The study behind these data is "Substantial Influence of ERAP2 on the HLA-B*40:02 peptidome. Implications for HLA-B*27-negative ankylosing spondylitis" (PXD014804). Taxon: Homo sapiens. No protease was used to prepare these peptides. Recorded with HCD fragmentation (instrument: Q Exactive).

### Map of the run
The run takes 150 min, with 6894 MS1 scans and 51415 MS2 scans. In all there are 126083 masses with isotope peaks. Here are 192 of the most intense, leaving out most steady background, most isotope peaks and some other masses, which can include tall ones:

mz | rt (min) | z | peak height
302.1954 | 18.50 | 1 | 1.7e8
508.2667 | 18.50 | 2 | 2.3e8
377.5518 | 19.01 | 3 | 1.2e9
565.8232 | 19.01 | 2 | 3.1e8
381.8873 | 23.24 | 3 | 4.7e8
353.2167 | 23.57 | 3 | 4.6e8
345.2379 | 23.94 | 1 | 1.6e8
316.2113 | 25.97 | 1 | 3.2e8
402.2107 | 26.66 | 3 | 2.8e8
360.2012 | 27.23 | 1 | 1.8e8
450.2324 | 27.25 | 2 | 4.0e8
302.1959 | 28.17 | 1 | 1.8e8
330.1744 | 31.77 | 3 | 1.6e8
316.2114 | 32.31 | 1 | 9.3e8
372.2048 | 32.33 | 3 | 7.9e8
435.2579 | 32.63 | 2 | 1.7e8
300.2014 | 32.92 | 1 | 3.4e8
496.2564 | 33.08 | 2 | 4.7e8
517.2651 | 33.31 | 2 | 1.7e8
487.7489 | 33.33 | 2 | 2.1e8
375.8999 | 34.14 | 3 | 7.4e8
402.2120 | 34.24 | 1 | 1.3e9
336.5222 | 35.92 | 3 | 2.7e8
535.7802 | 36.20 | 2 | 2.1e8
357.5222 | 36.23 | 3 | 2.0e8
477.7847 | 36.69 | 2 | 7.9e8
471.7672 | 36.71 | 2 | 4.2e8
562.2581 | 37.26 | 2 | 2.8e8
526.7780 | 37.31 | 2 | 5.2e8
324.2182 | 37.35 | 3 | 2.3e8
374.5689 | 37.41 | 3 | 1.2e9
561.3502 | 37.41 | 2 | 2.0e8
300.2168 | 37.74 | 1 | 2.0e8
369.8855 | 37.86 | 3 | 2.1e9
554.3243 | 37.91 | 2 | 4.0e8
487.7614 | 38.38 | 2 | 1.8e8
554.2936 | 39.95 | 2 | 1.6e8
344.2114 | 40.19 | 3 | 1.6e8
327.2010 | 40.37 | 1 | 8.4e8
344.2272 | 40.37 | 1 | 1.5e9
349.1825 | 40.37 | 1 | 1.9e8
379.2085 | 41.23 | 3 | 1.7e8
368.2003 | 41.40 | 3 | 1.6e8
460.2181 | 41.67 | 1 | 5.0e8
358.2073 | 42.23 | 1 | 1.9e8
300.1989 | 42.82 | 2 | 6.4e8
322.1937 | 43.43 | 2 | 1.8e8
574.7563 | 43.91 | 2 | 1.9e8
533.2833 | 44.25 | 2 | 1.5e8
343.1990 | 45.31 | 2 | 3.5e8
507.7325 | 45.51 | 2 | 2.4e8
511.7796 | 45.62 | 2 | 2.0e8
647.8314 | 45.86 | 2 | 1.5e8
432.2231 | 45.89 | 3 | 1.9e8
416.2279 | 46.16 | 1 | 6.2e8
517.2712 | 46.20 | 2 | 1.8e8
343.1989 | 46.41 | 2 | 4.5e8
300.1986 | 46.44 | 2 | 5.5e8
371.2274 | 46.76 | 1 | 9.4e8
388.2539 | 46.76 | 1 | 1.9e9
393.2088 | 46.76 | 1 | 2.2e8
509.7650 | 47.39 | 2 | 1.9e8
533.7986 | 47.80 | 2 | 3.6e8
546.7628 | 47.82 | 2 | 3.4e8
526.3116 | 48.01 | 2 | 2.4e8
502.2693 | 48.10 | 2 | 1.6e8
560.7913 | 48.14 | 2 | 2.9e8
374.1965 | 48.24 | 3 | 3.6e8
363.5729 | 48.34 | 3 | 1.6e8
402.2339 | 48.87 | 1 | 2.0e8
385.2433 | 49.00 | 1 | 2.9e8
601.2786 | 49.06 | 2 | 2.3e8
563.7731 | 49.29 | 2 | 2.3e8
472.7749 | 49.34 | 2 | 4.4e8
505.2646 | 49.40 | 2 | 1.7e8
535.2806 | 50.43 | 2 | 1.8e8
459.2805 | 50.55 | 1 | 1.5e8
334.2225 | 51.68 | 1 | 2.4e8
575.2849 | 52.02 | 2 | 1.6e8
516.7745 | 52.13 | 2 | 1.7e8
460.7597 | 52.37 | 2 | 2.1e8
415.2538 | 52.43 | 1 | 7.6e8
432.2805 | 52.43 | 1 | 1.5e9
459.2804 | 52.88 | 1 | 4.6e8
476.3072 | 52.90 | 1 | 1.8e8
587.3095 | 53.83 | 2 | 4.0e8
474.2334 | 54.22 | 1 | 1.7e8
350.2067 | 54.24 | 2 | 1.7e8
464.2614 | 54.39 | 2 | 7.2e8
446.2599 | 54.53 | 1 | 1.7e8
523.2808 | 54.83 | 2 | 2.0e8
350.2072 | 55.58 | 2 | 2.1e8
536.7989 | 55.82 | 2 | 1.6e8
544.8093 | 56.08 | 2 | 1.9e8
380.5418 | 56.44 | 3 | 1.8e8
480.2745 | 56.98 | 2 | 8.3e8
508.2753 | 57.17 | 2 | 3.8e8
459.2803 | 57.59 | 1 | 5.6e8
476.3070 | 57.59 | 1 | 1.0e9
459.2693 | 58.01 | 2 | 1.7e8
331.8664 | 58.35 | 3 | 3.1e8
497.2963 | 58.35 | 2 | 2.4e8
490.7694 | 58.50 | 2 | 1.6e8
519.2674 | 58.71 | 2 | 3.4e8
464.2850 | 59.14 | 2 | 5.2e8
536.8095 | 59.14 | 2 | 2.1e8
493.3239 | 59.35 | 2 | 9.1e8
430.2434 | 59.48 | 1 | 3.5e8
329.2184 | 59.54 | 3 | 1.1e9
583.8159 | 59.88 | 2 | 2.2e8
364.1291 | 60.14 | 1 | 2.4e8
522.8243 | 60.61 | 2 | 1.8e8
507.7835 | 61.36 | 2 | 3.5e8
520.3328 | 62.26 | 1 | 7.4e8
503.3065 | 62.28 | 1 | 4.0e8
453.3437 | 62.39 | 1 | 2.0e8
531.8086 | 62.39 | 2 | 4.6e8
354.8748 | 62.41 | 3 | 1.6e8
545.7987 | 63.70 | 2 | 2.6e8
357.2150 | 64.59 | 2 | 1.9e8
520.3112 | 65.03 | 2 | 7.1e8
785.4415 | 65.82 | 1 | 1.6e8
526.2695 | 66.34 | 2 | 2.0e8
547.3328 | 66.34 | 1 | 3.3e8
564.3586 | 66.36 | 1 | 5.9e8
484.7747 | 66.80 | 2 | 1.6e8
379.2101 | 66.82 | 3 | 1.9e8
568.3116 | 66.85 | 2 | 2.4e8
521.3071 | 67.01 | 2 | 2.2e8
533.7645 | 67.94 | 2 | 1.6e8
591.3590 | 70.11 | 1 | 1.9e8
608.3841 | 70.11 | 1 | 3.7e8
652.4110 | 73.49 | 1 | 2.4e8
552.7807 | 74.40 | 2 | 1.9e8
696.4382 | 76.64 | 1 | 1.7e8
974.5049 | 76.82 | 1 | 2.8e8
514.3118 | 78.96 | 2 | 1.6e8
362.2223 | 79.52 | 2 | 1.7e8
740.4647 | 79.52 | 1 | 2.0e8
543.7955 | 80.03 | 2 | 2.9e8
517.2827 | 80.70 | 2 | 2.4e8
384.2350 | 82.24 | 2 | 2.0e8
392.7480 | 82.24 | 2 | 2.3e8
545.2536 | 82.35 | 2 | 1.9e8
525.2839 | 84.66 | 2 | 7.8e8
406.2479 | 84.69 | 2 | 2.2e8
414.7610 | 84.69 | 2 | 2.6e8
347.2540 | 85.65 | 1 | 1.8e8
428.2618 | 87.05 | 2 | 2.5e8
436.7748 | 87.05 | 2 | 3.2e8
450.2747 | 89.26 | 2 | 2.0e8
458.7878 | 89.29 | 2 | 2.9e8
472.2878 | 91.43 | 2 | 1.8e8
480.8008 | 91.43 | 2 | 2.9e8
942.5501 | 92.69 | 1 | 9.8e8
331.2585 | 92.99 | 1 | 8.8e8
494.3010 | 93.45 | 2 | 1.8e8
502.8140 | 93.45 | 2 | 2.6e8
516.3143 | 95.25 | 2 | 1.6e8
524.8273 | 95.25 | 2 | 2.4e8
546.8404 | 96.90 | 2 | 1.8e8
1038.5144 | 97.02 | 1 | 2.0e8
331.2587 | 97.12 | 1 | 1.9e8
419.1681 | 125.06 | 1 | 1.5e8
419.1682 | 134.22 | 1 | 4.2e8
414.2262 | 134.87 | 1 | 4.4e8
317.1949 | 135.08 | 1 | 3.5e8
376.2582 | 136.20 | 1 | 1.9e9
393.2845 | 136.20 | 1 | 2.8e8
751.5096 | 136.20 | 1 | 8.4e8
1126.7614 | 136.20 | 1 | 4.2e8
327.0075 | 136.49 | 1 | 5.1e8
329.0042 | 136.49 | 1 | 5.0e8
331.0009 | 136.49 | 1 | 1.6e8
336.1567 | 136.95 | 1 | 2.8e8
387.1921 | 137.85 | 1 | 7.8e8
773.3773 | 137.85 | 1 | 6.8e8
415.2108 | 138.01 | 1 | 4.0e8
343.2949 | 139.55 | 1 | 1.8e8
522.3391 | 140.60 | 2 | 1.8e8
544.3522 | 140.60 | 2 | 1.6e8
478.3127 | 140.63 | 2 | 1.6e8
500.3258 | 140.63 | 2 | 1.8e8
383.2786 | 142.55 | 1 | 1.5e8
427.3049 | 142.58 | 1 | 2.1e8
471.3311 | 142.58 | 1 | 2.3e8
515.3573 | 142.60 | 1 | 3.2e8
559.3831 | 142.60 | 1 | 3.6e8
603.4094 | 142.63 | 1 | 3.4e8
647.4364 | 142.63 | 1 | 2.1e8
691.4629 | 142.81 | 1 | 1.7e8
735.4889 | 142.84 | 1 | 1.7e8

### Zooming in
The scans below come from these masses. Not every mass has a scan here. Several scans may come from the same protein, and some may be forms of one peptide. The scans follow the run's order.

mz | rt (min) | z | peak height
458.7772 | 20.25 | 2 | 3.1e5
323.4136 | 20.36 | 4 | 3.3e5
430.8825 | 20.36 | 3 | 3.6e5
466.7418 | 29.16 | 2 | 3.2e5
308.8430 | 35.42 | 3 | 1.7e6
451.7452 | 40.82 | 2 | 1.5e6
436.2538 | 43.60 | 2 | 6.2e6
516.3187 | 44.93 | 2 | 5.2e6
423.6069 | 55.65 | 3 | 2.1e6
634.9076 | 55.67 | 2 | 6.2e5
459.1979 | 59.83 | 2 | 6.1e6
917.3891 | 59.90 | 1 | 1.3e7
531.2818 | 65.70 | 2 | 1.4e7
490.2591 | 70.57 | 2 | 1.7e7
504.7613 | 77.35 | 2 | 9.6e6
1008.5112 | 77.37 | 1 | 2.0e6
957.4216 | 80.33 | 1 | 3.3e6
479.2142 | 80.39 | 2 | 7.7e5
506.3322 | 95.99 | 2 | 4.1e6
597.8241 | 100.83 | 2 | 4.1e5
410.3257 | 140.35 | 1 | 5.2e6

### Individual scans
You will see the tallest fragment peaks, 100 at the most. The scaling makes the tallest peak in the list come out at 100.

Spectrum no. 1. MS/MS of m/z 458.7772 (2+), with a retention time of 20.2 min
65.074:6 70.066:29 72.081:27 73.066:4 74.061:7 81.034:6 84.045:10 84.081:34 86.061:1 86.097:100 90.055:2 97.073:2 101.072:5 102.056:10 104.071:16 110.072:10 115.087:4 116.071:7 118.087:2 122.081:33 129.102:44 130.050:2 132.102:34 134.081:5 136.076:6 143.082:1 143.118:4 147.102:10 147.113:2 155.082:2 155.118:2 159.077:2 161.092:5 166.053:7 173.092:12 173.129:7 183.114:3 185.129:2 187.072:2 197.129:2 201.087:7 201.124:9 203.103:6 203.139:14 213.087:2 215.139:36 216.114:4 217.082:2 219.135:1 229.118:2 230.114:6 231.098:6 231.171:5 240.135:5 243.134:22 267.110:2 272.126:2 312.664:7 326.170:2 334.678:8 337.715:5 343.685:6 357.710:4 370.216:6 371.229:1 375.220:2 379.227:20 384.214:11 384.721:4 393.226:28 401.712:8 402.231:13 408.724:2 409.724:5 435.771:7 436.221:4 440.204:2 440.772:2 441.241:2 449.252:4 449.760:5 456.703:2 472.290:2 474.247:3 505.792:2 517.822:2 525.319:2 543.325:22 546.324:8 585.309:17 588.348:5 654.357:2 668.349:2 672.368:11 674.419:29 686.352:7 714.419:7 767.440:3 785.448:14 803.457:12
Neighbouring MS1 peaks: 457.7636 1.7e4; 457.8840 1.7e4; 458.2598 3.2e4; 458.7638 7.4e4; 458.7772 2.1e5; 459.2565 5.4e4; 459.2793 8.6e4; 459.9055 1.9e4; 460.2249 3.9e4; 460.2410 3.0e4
Candidate: LEKKGSAAL
Confidence: 80%
Other possibilities: none close
Source protein: GRIP1-associated protein 1 (GRIPAP1, Q4V328), if the peptide is right
Peak identities:
imm. L/I	86.097
a2	215.139
imm. K-NH3	84.081
y1	132.102
y7	674.419
b8++	393.226
b2	243.134
b8	785.448
y2	203.139
y8++	402.231
y8	803.457
imm. E	102.056
imm. E-H2O	84.045
y6	546.324
b7	714.419
internal-SAA	230.114
y7++	337.715
b8-NH3++	384.721
b7++	357.710
b8-H2O	767.440
y2-H2O	185.129
b3	371.229

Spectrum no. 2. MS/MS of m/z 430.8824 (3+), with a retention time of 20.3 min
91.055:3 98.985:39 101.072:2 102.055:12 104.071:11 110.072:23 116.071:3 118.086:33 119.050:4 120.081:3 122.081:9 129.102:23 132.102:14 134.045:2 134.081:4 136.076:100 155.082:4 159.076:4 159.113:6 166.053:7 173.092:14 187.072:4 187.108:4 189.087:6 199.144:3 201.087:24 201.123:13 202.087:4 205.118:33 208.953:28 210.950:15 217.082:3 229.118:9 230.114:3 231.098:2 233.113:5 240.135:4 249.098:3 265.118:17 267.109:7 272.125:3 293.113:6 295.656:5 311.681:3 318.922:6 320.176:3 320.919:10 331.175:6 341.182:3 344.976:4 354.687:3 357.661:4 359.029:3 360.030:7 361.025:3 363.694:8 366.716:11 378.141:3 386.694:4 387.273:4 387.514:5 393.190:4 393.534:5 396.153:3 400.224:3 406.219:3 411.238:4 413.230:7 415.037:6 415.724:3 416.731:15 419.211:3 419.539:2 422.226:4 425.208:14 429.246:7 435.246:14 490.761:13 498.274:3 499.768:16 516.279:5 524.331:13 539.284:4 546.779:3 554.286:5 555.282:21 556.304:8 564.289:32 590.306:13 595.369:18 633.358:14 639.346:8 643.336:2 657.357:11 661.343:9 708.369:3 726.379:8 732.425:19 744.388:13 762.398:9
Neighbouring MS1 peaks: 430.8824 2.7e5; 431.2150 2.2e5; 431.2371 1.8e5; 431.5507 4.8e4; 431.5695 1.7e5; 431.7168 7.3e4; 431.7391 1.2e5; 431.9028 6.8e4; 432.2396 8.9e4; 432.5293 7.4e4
Candidate: YEEHHAHRVL
Confidence: 99%
Other possibilities: none close
Source protein: Xaa-Arg dipeptidase (PM20D2, Q8IYS1)
Peak identities:
imm. Y	136.076
y9++	564.289
imm. H	110.072
y9-H2O++	555.282
y6	732.425
y5	595.369
a2	265.118
y8++	499.768
precursor-NH3+++	425.208
y7++	435.246
y1	132.102
y8-H2O++	490.761
y4	524.331
imm. E	102.055
y6++	366.716
b2	293.113
y3	387.273
internal-EEH	396.153
internal-EEH-H2O	378.141

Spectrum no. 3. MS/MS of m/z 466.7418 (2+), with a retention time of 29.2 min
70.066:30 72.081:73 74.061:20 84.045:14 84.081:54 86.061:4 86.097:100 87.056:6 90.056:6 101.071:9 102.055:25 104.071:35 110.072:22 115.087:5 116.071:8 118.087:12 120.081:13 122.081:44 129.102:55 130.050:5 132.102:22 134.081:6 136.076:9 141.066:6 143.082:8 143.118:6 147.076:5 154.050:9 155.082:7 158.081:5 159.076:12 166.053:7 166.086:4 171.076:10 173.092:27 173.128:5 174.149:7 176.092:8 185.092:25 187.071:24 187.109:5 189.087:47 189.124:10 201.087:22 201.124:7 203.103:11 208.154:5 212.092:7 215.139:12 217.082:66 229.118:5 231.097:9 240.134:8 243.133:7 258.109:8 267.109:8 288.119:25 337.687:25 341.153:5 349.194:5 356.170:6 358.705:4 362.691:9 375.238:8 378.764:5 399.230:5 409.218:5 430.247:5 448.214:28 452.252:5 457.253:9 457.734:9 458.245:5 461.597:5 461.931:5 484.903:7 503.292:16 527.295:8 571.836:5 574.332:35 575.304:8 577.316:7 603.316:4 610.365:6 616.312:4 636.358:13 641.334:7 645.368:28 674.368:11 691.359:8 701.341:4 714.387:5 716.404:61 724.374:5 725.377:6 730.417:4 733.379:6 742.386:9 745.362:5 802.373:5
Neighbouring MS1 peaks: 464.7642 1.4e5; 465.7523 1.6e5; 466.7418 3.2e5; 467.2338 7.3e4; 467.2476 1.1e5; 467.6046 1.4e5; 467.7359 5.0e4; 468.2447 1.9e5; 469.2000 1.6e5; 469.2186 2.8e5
Candidate: SEAAAQSRL
Confidence: 99%
Other possibilities: none close
Source protein: Bifunctional coenzyme A synthase (COASY, Q13057)
Peak identities:
imm. L/I	86.097
b2	217.082
y7	716.404
a2	189.087
y5	574.332
y6	645.368
b3	288.119
imm. E	102.055
y1	132.102
y4	503.292
imm. E-H2O	84.045
imm. Q	101.071
precursor-H2O++	457.734
y3	375.238
y7++	358.705

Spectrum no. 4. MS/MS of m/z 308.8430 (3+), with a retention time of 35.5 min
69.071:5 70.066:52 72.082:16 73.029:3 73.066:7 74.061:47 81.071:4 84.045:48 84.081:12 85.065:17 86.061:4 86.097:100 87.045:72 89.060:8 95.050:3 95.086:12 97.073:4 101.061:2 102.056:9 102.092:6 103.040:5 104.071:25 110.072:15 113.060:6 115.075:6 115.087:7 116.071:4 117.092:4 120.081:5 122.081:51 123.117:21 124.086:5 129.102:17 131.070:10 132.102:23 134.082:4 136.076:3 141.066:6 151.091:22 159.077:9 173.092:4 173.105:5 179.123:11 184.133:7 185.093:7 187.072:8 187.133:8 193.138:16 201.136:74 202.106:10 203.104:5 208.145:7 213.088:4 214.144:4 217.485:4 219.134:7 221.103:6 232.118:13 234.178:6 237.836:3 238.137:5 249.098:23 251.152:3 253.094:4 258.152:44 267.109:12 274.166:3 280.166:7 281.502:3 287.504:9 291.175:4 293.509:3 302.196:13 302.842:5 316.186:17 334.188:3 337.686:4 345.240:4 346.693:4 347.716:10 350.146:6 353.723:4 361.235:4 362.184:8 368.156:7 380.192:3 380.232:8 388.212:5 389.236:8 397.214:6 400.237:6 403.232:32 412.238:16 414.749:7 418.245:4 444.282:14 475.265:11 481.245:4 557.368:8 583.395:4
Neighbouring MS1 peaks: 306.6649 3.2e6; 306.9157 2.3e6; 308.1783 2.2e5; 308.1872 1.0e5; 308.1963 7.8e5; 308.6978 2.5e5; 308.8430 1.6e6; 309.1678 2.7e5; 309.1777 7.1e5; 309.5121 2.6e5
Candidate: TEHIKPSL
Confidence: 99%
Other possibilities: none close
Source protein: HAUS augmin-like complex subunit 6 (HAUS6, Q7Z4H7)
Peak identities:
imm. L/I	86.097
imm. P	70.066
imm. E-H2O	84.045
a1	74.061
y7-H2O++	403.232
y1	132.102
y3	316.186
y7++	412.238
imm. H	110.072
y4	444.282
b4-H2O++	232.118
imm. K-NH3	84.081
y6++	347.716
imm. E	102.056
y5	557.368
internal-EHI-H2O	362.184
y2	219.134
b3	368.156
b3-H2O	350.146
b7++	397.214
a2	203.104
b7-H2O++	388.212
precursor-H2O+++	302.842
b2-H2O	213.088
b4	481.245
internal-EHI	380.192

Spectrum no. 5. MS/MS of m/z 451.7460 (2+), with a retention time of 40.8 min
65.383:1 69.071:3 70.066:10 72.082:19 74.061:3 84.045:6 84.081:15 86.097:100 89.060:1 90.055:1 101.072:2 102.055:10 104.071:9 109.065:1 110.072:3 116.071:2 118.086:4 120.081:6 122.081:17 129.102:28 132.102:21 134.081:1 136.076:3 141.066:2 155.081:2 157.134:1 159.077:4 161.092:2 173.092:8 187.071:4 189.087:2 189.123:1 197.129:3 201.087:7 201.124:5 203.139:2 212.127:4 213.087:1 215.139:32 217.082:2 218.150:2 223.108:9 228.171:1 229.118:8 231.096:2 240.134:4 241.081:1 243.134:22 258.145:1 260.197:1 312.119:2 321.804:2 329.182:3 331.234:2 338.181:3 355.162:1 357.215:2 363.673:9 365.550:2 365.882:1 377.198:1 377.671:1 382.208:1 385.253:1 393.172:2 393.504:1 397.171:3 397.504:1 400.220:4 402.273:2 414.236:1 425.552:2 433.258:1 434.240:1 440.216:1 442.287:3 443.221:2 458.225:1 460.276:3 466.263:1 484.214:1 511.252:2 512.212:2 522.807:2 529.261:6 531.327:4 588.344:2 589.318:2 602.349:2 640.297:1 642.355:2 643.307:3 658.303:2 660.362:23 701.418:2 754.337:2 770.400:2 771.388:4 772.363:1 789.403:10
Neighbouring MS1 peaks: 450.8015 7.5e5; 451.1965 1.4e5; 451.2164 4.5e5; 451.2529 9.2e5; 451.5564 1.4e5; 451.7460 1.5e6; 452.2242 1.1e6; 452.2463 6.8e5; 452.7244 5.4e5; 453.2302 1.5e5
Candidate: LEAEKAEL
Confidence: 55%
Other possibilities: LEAEEAKL (confidence 30%)
Another sequence also explains some of the peaks.
Peak identities for the leading candidate:
imm. L/I	86.097
a2	215.139
y6	660.362
b2	243.134
y1	132.102
imm. K-NH3	84.081
y7	789.403
imm. E	102.055
internal-EA-CO	173.092
internal-EA	201.087
imm. E-H2O	84.045
b7	771.388
internal-EK-H2O	240.134
y4	460.276
b6	642.355
y5	589.318
internal-EK	258.145
internal-EAEK	458.225
y7-NH3	772.363
b7-H2O++	377.198
Apparently also in the isolation window: TINAEELL [z=2] - b3 329.182, b4 400.220, b5 529.261, b6 658.303

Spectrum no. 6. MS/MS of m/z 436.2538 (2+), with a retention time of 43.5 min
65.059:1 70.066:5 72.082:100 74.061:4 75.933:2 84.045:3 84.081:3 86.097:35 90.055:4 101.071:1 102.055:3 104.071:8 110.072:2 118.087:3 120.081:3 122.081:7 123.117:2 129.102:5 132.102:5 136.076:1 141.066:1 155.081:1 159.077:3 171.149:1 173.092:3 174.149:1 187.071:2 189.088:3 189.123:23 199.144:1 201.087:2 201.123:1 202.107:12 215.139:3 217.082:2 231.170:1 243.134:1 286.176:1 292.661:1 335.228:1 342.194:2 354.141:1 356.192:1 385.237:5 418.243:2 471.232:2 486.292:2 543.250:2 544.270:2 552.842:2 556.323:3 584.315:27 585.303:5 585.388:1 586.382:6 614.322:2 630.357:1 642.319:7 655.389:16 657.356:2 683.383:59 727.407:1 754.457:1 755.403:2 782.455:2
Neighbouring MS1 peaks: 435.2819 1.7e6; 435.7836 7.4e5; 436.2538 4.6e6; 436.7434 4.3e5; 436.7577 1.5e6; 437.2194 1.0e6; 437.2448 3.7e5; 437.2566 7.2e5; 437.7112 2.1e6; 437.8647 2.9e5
Candidate: no reliable match

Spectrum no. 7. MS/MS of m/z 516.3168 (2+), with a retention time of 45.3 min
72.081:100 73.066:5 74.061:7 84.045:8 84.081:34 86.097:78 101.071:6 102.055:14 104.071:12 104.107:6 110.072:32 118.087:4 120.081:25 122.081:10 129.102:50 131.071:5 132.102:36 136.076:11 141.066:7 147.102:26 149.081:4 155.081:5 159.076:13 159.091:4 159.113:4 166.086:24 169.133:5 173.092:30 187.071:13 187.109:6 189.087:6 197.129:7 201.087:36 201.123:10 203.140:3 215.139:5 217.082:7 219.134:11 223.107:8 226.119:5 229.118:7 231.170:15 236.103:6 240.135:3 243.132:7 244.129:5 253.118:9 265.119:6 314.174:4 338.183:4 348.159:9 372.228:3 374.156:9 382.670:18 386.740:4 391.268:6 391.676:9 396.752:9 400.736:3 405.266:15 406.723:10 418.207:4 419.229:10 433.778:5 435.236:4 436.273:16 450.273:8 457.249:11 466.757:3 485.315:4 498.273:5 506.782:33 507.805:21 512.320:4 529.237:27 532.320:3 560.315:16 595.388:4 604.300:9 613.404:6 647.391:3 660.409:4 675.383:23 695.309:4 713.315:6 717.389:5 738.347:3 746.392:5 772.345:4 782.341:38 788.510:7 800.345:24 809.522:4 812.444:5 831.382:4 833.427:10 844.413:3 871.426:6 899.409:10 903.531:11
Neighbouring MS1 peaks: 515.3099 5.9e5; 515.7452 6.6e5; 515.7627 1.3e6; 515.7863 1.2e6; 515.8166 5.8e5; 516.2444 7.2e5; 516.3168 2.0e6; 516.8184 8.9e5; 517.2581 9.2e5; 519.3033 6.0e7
Candidate: KDKKLPVGF
Confidence: 99%
Other possibilities: none close
Source protein: Hexokinase-1 (HK1, P19367)
Peak identities:
imm. V	72.081
imm. L/I	86.097
imm. K-NH3	84.081
imm. F	120.081
y1	166.086
precursor-NH3++	507.805
b7++	405.266
y8	903.531
y4	419.229
b7-NH3++	396.752
y2	223.107
y7	788.510
b5	613.404
b2	244.129
b8++	433.778
b2-H2O	226.119
b7	809.522
b5-H2O	595.388
y6	660.409
y5	532.320
b3	372.228

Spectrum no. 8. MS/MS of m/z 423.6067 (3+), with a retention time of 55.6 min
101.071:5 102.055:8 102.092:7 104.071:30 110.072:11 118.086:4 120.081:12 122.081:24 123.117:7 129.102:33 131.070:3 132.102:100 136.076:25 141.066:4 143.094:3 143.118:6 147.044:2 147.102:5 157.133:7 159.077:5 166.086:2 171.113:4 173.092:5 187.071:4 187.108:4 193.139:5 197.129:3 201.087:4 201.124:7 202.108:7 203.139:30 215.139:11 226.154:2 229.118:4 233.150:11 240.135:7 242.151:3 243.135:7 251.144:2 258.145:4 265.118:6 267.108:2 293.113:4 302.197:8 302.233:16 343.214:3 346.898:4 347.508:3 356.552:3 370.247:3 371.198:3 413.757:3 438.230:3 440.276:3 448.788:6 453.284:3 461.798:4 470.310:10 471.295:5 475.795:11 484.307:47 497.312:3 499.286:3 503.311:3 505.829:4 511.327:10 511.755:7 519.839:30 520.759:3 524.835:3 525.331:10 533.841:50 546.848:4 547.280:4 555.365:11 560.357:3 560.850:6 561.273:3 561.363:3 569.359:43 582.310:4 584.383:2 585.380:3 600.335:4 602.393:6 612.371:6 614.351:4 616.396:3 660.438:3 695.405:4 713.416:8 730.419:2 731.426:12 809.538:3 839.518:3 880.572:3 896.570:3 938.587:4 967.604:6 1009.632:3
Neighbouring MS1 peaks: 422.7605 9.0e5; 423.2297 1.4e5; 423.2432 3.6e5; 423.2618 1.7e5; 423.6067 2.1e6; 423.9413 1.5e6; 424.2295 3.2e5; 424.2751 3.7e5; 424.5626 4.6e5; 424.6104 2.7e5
Candidate: KEKRLLQAVAL
Confidence: 99%
Other possibilities: none close
Source protein: Polypeptide N-acetylgalactosaminyltransferase 10 (GALNT10, Q86SR1)
Peak identities:
y1	132.102
b9++	533.841
b8++	484.307
b10++	569.359
y2	203.139
b8-NH3++	475.795
b9-NH3++	525.331
imm. E	102.055
b2-H2O	240.135
b8	967.604
b7++	448.788
b10-NH3++	560.850
imm. Q	101.071
b2	258.145
internal-AVA	242.151
b7	896.570
b9-H2O++	524.835
b7-NH3++	440.276
b10-H2O++	560.357

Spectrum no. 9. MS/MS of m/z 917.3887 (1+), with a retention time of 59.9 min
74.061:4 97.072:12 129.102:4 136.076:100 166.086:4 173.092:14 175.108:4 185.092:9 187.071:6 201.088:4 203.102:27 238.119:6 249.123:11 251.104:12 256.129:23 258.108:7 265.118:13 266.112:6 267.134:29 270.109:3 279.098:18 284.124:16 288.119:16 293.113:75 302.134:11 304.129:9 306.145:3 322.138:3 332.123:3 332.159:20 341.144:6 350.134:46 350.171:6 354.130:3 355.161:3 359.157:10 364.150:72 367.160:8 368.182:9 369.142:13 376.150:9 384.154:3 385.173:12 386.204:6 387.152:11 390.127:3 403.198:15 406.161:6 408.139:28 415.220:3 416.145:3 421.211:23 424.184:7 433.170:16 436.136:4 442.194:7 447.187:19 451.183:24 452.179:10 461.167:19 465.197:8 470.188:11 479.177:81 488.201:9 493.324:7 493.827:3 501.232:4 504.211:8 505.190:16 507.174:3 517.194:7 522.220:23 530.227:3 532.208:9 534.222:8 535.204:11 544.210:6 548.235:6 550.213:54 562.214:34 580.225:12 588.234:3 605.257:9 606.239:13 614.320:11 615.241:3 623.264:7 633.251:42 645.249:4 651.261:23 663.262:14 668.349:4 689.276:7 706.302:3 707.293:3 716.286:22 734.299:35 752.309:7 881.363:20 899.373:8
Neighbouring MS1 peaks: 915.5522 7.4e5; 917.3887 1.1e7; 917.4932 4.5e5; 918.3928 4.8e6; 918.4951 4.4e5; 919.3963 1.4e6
Candidate: ADYEATTF
Confidence: 99%
Other possibilities: none close
Source protein: Translocon-associated protein subunit gamma (SSR3, Q9UNL2)
Peak identities:
imm. Y	136.076
b4	479.177
internal-YEA	364.150
b5	550.213
b3	350.134
b6-H2O	633.251
b7-H2O	734.299
y2	267.134
internal-DYE	408.139
a4	451.183
b6	651.261
y4-H2O	421.211
a5	522.220
b4-H2O	461.167
internal-EAT-H2O	284.124
y2-H2O	249.123
internal-EAT	302.134
y3	368.182
b5-H2O	532.208
internal-YEAT	465.197
precursor-H2O	899.373
b7	752.309
a6	623.264
b2	187.071
y3-H2O	350.171
y1	166.086
imm. T	74.061
a3	322.138
internal-DYE-H2O	390.127

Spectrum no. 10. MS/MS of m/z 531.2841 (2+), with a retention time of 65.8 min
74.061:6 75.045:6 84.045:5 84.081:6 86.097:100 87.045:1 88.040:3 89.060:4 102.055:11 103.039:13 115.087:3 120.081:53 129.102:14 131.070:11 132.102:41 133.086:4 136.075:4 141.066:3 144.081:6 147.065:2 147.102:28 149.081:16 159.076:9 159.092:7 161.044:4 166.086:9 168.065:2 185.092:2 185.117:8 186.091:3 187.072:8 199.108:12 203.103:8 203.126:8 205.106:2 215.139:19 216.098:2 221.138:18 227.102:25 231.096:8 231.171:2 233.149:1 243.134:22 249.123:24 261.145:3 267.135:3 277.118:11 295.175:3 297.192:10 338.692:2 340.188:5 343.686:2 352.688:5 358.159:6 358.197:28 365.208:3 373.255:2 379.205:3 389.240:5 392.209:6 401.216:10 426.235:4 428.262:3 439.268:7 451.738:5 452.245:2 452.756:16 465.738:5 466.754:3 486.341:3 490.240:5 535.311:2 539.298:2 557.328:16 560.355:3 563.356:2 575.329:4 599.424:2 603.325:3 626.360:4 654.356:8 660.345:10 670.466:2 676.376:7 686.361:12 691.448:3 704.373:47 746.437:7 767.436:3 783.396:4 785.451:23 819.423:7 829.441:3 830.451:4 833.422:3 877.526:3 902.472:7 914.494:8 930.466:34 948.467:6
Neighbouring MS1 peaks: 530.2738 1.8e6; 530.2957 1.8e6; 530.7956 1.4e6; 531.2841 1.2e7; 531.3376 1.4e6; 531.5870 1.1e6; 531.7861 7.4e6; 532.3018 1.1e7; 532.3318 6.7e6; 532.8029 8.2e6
Candidate: FEGRITPEL
Confidence: 99%
Other possibilities: none close
Source protein: Hexokinase-1 (HK1, P19367)
Peak identities:
imm. L/I	86.097
imm. F	120.081
b6	704.373
y1	132.102
b8	930.466
y3	358.197
internal-PE	227.102
a2	249.123
y7	785.451
y2-H2O	243.134
internal-IT	215.139
b6-H2O	686.361
internal-TP	199.108
imm. E	102.055
b2	277.118
b7++	401.216
internal-EG-CO	159.076
internal-EG	187.072
y8	914.494
a6	676.376
a8	902.472
b7-H2O++	392.209
imm. T	74.061
b8++	465.738
y3-H2O	340.188
b4	490.240
imm. E-H2O	84.045
b6++	352.688
a5	575.329
b5	603.325
internal-GRIT	428.262
y7-H2O	767.436
y2	261.145
b6-H2O++	343.686

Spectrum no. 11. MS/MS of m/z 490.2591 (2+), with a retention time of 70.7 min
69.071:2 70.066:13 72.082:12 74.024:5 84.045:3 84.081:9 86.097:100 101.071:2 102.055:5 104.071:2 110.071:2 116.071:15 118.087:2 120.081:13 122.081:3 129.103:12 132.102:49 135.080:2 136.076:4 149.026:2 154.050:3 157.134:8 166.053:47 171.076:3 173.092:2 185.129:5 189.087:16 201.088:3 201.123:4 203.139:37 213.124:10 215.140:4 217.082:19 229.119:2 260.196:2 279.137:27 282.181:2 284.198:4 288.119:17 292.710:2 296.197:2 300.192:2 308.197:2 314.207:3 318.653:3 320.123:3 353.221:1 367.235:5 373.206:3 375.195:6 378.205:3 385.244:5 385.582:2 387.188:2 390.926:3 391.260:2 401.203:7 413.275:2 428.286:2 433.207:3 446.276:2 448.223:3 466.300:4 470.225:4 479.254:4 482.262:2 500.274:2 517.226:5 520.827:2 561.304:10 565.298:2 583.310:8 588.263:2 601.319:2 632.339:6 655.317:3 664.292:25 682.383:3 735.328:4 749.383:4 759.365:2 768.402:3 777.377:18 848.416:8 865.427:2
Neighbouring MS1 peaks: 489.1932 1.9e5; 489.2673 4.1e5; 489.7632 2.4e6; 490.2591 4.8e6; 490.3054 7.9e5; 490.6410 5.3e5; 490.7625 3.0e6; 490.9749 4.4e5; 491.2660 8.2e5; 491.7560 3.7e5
Candidate: SEKGDFIAL
Confidence: 99%
Other possibilities: none close
Source protein: Hexokinase-1 (HK1, P19367)
Peak identities:
imm. L/I	86.097
y1	132.102
y2	203.139
b6	664.292
b2	217.082
b7	777.377
a2	189.087
imm. F	120.081
imm. K-NH3	84.081
b8	848.416
imm. E	102.055
b5	517.226
y2-H2O	185.129
a7	749.383
internal-KGDF	448.223
imm. E-H2O	84.045
internal-GDF	320.123
internal-GDFI	433.207
b7-H2O	759.365

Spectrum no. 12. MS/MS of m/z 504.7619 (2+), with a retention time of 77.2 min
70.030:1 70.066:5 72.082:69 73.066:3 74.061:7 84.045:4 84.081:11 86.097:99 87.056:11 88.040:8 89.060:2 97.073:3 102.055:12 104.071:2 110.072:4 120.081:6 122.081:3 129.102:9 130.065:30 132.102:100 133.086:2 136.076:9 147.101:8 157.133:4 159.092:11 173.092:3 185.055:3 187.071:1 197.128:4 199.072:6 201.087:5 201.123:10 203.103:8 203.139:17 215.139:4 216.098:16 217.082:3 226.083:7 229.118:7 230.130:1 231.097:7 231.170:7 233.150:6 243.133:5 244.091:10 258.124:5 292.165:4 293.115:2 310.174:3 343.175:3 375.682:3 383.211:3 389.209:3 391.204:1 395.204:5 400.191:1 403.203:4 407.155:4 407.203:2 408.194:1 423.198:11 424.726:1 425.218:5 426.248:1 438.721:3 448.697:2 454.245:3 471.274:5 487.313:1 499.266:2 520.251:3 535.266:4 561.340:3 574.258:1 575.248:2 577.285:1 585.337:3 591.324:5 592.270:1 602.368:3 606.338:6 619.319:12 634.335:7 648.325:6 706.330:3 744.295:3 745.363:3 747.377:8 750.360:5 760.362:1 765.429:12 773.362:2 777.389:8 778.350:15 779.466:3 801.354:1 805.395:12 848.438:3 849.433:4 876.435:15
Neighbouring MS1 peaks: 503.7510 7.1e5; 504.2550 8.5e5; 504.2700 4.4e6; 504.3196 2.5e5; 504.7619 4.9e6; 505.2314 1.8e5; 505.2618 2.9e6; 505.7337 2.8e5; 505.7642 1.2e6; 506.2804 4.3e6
Candidate: NEYKGWVL
Confidence: 98%
Other possibilities: none close
Source protein: Gem-associated protein 6 (GEMIN6, Q8WXD5)
Peak identities:
y1	132.102
imm. L/I	86.097
imm. V	72.082
a2	216.098
b6	778.350
imm. E	102.055
y6	765.429
imm. K-NH3	84.081
imm. W	159.092
a1	87.056
b2	244.091
imm. Y	136.076
y2	231.170
b2-H2O	226.083
a6	750.360
internal-KGWV	471.274
internal-YKGW	535.266
internal-YK	292.165
imm. E-H2O	84.045
b3	407.155
internal-GWV	343.175
y5	602.368
y6++	383.211
y5-NH3	585.337
b5-NH3	575.248
internal-EY	293.115
b5-H2O	574.258
b5	592.270
Apparently also in the isolation window: VEGHPVWAL [z=2] - y2 203.139, b2 229.118, b4 423.198, b5 520.251, b6 619.319, b7 805.395, b8 876.435

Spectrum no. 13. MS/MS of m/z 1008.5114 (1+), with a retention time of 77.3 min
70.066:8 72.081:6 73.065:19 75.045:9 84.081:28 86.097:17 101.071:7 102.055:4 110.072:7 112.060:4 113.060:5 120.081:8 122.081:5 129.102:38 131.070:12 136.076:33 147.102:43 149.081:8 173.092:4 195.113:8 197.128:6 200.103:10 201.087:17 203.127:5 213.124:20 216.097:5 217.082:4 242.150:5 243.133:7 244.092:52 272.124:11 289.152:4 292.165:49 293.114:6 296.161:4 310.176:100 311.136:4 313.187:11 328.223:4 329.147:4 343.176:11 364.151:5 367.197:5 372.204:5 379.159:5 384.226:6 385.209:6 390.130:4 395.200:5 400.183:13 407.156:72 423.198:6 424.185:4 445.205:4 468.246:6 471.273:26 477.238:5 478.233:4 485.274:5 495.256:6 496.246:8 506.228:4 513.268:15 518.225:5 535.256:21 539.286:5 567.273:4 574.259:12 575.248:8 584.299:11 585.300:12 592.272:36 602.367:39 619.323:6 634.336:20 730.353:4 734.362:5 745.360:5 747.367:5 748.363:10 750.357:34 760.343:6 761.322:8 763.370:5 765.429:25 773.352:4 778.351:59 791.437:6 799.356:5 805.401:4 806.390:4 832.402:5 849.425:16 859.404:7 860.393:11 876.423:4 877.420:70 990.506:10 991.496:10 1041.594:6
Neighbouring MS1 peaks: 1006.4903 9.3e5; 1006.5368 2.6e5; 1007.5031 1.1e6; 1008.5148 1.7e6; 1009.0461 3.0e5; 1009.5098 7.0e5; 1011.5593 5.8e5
The same neutral mass as scan 12, at another charge and at about the same time. The peaks in common include scan 12's b2, b3, b5, b6, y5 and y6.
Candidate: NEYKGWVL
Confidence: 99%
Other possibilities: none close
Source protein: Gem-associated protein 6 (GEMIN6, Q8WXD5)
Peak identities:
b3	407.156
b7	877.420
b6	778.351
b2	244.092
y5	602.367
b5	592.272
a6	750.357
imm. Y	136.076
imm. K-NH3	84.081
internal-KGWV	471.273
y6	765.429
b4	535.256
imm. L/I	86.097
a7	849.425
b5-H2O	574.259
internal-GWV	343.176
b7-NH3	860.393
precursor-NH3	991.496
precursor-H2O	990.506
b5-NH3	575.248
b6-NH3	761.322
b7-H2O	859.404
imm. V	72.081
b6-H2O	760.343
a2	216.097
b4-NH3	518.225
a3	379.159
internal-KGW	372.204
imm. E	102.055
internal-EYKG	478.233

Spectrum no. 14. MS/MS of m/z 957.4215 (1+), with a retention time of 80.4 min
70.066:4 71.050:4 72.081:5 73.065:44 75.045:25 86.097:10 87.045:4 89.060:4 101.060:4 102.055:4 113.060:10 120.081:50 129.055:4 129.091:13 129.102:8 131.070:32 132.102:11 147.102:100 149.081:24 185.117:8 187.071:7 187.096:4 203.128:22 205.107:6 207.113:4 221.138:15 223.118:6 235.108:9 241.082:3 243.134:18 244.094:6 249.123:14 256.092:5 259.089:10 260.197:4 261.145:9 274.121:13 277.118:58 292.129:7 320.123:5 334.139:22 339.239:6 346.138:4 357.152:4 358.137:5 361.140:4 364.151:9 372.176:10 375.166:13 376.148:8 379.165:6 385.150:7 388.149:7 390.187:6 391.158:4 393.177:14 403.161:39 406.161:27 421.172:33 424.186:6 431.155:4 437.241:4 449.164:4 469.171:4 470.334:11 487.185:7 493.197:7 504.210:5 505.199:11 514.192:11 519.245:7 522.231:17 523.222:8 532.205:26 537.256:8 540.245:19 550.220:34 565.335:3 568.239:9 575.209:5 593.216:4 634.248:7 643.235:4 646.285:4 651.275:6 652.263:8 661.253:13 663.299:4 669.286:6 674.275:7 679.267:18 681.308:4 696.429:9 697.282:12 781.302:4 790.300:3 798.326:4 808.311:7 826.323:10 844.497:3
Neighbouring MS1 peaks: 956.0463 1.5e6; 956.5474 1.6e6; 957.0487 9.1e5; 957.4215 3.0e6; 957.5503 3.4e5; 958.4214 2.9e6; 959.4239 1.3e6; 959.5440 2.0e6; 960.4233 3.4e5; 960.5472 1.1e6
Candidate: FEGSFEEL
Confidence: 95%
Other possibilities: none close
Source protein: Long-chain-fatty-acid--CoA ligase 1 (ACSL1, P33121)
Peak identities:
b2	277.118
imm. F	120.081
b4-H2O	403.161
b4	421.172
internal-FEE	406.161
b3	334.139
a5	540.245
b6-H2O	679.267
y2-H2O	243.134
a4	393.177
a2	249.123
internal-GSF-H2O	274.121
b6	697.282
y1	132.102
y3-H2O	372.176
b7	826.323
imm. L/I	86.097
y2	261.145
b5	568.239
internal-SFE	364.151
y4	537.256
internal-GSF	292.129
internal-FEE-H2O	388.149
y4-H2O	519.245
b7-H2O	808.311
y3	390.187
a6	669.286
internal-SFE-H2O	346.138
y6-H2O	663.299
imm. E	102.055
y6	681.308
a7	798.326

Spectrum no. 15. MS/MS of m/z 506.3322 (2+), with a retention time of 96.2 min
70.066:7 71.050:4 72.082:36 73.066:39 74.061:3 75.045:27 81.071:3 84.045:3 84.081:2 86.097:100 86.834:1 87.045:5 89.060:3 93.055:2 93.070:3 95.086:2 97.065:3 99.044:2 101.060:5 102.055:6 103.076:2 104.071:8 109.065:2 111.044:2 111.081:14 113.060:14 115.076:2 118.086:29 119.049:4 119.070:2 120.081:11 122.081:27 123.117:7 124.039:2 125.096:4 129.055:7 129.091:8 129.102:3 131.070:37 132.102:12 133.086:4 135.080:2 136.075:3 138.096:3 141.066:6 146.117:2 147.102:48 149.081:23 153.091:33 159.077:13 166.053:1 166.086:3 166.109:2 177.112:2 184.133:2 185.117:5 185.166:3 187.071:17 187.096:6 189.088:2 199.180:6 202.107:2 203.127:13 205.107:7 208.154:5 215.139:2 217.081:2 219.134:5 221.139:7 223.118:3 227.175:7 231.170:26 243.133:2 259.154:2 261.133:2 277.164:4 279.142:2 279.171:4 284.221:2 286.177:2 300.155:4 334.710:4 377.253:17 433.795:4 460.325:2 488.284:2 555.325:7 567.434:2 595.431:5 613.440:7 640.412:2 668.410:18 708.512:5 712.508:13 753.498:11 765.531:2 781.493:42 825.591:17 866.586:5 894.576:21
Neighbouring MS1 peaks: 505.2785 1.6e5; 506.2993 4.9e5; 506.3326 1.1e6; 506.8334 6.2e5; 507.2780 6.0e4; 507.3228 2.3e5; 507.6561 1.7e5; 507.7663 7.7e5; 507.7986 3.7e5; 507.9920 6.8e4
Candidate: GELVRLILV
Confidence: 99%
Other possibilities: none close
Source protein: Hexokinase-1 (HK1, P19367) (or a close relative)
Peak identities:
imm. L/I	86.097
b7	781.493
imm. V	72.082
y1	118.086
y2	231.170
b8	894.576
b6	668.410
y7	825.591
b2	187.071
a2	159.077
y6	712.508
a7	753.498
b5	555.325
y5	613.440
imm. E	102.055
a8	866.586
b6++	334.710
b3	300.155
imm. E-H2O	84.045
a6	640.412

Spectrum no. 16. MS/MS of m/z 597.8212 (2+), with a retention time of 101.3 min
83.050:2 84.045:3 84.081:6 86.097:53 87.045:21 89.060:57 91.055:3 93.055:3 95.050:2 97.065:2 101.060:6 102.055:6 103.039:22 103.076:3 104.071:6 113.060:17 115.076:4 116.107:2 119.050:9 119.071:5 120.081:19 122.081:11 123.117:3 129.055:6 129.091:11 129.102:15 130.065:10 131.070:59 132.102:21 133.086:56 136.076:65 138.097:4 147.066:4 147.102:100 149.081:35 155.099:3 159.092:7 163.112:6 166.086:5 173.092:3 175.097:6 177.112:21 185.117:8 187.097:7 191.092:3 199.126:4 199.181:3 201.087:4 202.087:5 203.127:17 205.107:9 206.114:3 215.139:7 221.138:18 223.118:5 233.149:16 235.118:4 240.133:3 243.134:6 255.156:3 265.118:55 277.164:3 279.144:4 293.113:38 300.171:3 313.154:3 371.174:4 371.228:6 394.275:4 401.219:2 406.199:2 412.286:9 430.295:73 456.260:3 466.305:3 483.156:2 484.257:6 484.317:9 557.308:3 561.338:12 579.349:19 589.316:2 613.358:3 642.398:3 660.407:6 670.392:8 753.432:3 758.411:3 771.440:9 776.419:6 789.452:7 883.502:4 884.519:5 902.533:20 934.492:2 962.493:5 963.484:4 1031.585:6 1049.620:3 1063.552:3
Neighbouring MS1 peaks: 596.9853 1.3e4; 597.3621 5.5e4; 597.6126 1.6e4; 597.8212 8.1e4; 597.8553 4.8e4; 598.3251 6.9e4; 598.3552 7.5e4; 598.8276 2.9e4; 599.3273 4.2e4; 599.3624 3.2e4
Candidate: YELEKLWTL
Confidence: 90%
Other possibilities: none close
Source protein: Mitochondrial assembly of ribosomal large subunit protein 1 (MALSU1, Q96EH3)
Peak identities:
imm. Y	136.076
a2	265.118
imm. L/I	86.097
b2	293.113
y1	132.102
y7	902.533
y2	233.149
y6-H2O	771.440
imm. W	159.092
y2-H2O	215.139
y6	789.452
imm. K-NH3	84.081
imm. E	102.055
y5	660.407
y8	1031.585
internal-LEK	371.228
b6	776.419
b7	962.493
y7-H2O	884.519
internal-EKLW	557.308
b6-H2O	758.411
imm. E-H2O	84.045
b8	1063.552
y5-H2O	642.398
y3-H2O	401.219
b3	406.199
precursor-NH3++	589.316

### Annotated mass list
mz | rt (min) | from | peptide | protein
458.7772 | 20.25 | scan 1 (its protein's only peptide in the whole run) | LEKKGSAAL (uncertain) | GRIPAP1, if the peptide is right (rests on one peptide)
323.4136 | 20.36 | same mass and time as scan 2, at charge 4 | YEEHHAHRVL | PM20D2
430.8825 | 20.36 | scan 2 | YEEHHAHRVL | PM20D2
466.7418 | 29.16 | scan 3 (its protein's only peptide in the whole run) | SEAAAQSRL | COASY (rests on one peptide)
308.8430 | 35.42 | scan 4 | TEHIKPSL | HAUS6
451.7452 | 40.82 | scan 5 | LEAEKAEL (uncertain) | -
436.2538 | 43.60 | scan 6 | unassigned | -
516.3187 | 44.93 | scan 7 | KDKKLPVGF | HK1
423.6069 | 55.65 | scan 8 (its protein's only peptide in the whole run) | KEKRLLQAVAL | GALNT10 (rests on one peptide)
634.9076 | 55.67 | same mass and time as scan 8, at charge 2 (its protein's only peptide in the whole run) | KEKRLLQAVAL | GALNT10 (rests on one peptide)
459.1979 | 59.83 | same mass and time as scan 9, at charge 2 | ADYEATTF | SSR3
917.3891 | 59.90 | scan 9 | ADYEATTF | SSR3
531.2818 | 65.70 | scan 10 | FEGRITPEL | HK1
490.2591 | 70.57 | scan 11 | SEKGDFIAL | HK1
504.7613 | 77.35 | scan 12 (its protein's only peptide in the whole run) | NEYKGWVL | GEMIN6 (rests on one peptide)
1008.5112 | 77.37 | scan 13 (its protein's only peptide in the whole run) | NEYKGWVL | GEMIN6 (rests on one peptide)
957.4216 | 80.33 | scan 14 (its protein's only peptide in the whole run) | FEGSFEEL | ACSL1 (rests on one peptide)
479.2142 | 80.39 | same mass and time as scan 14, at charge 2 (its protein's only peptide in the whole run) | FEGSFEEL | ACSL1 (rests on one peptide)
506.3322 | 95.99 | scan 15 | GELVRLILV | HK1 (or a close relative)
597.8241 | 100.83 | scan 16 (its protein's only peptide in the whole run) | YELEKLWTL | MALSU1 (rests on one peptide)
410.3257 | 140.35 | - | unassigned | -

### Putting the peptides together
- Scans 7, 10, 11 and 15: 4 peptides of Hexokinase-1 (HK1, P19367). These scans cover residues 75-83, 144-152, 303-311 and 320-328 of its 917 residues. 1 of the peptides could also come from a close relative.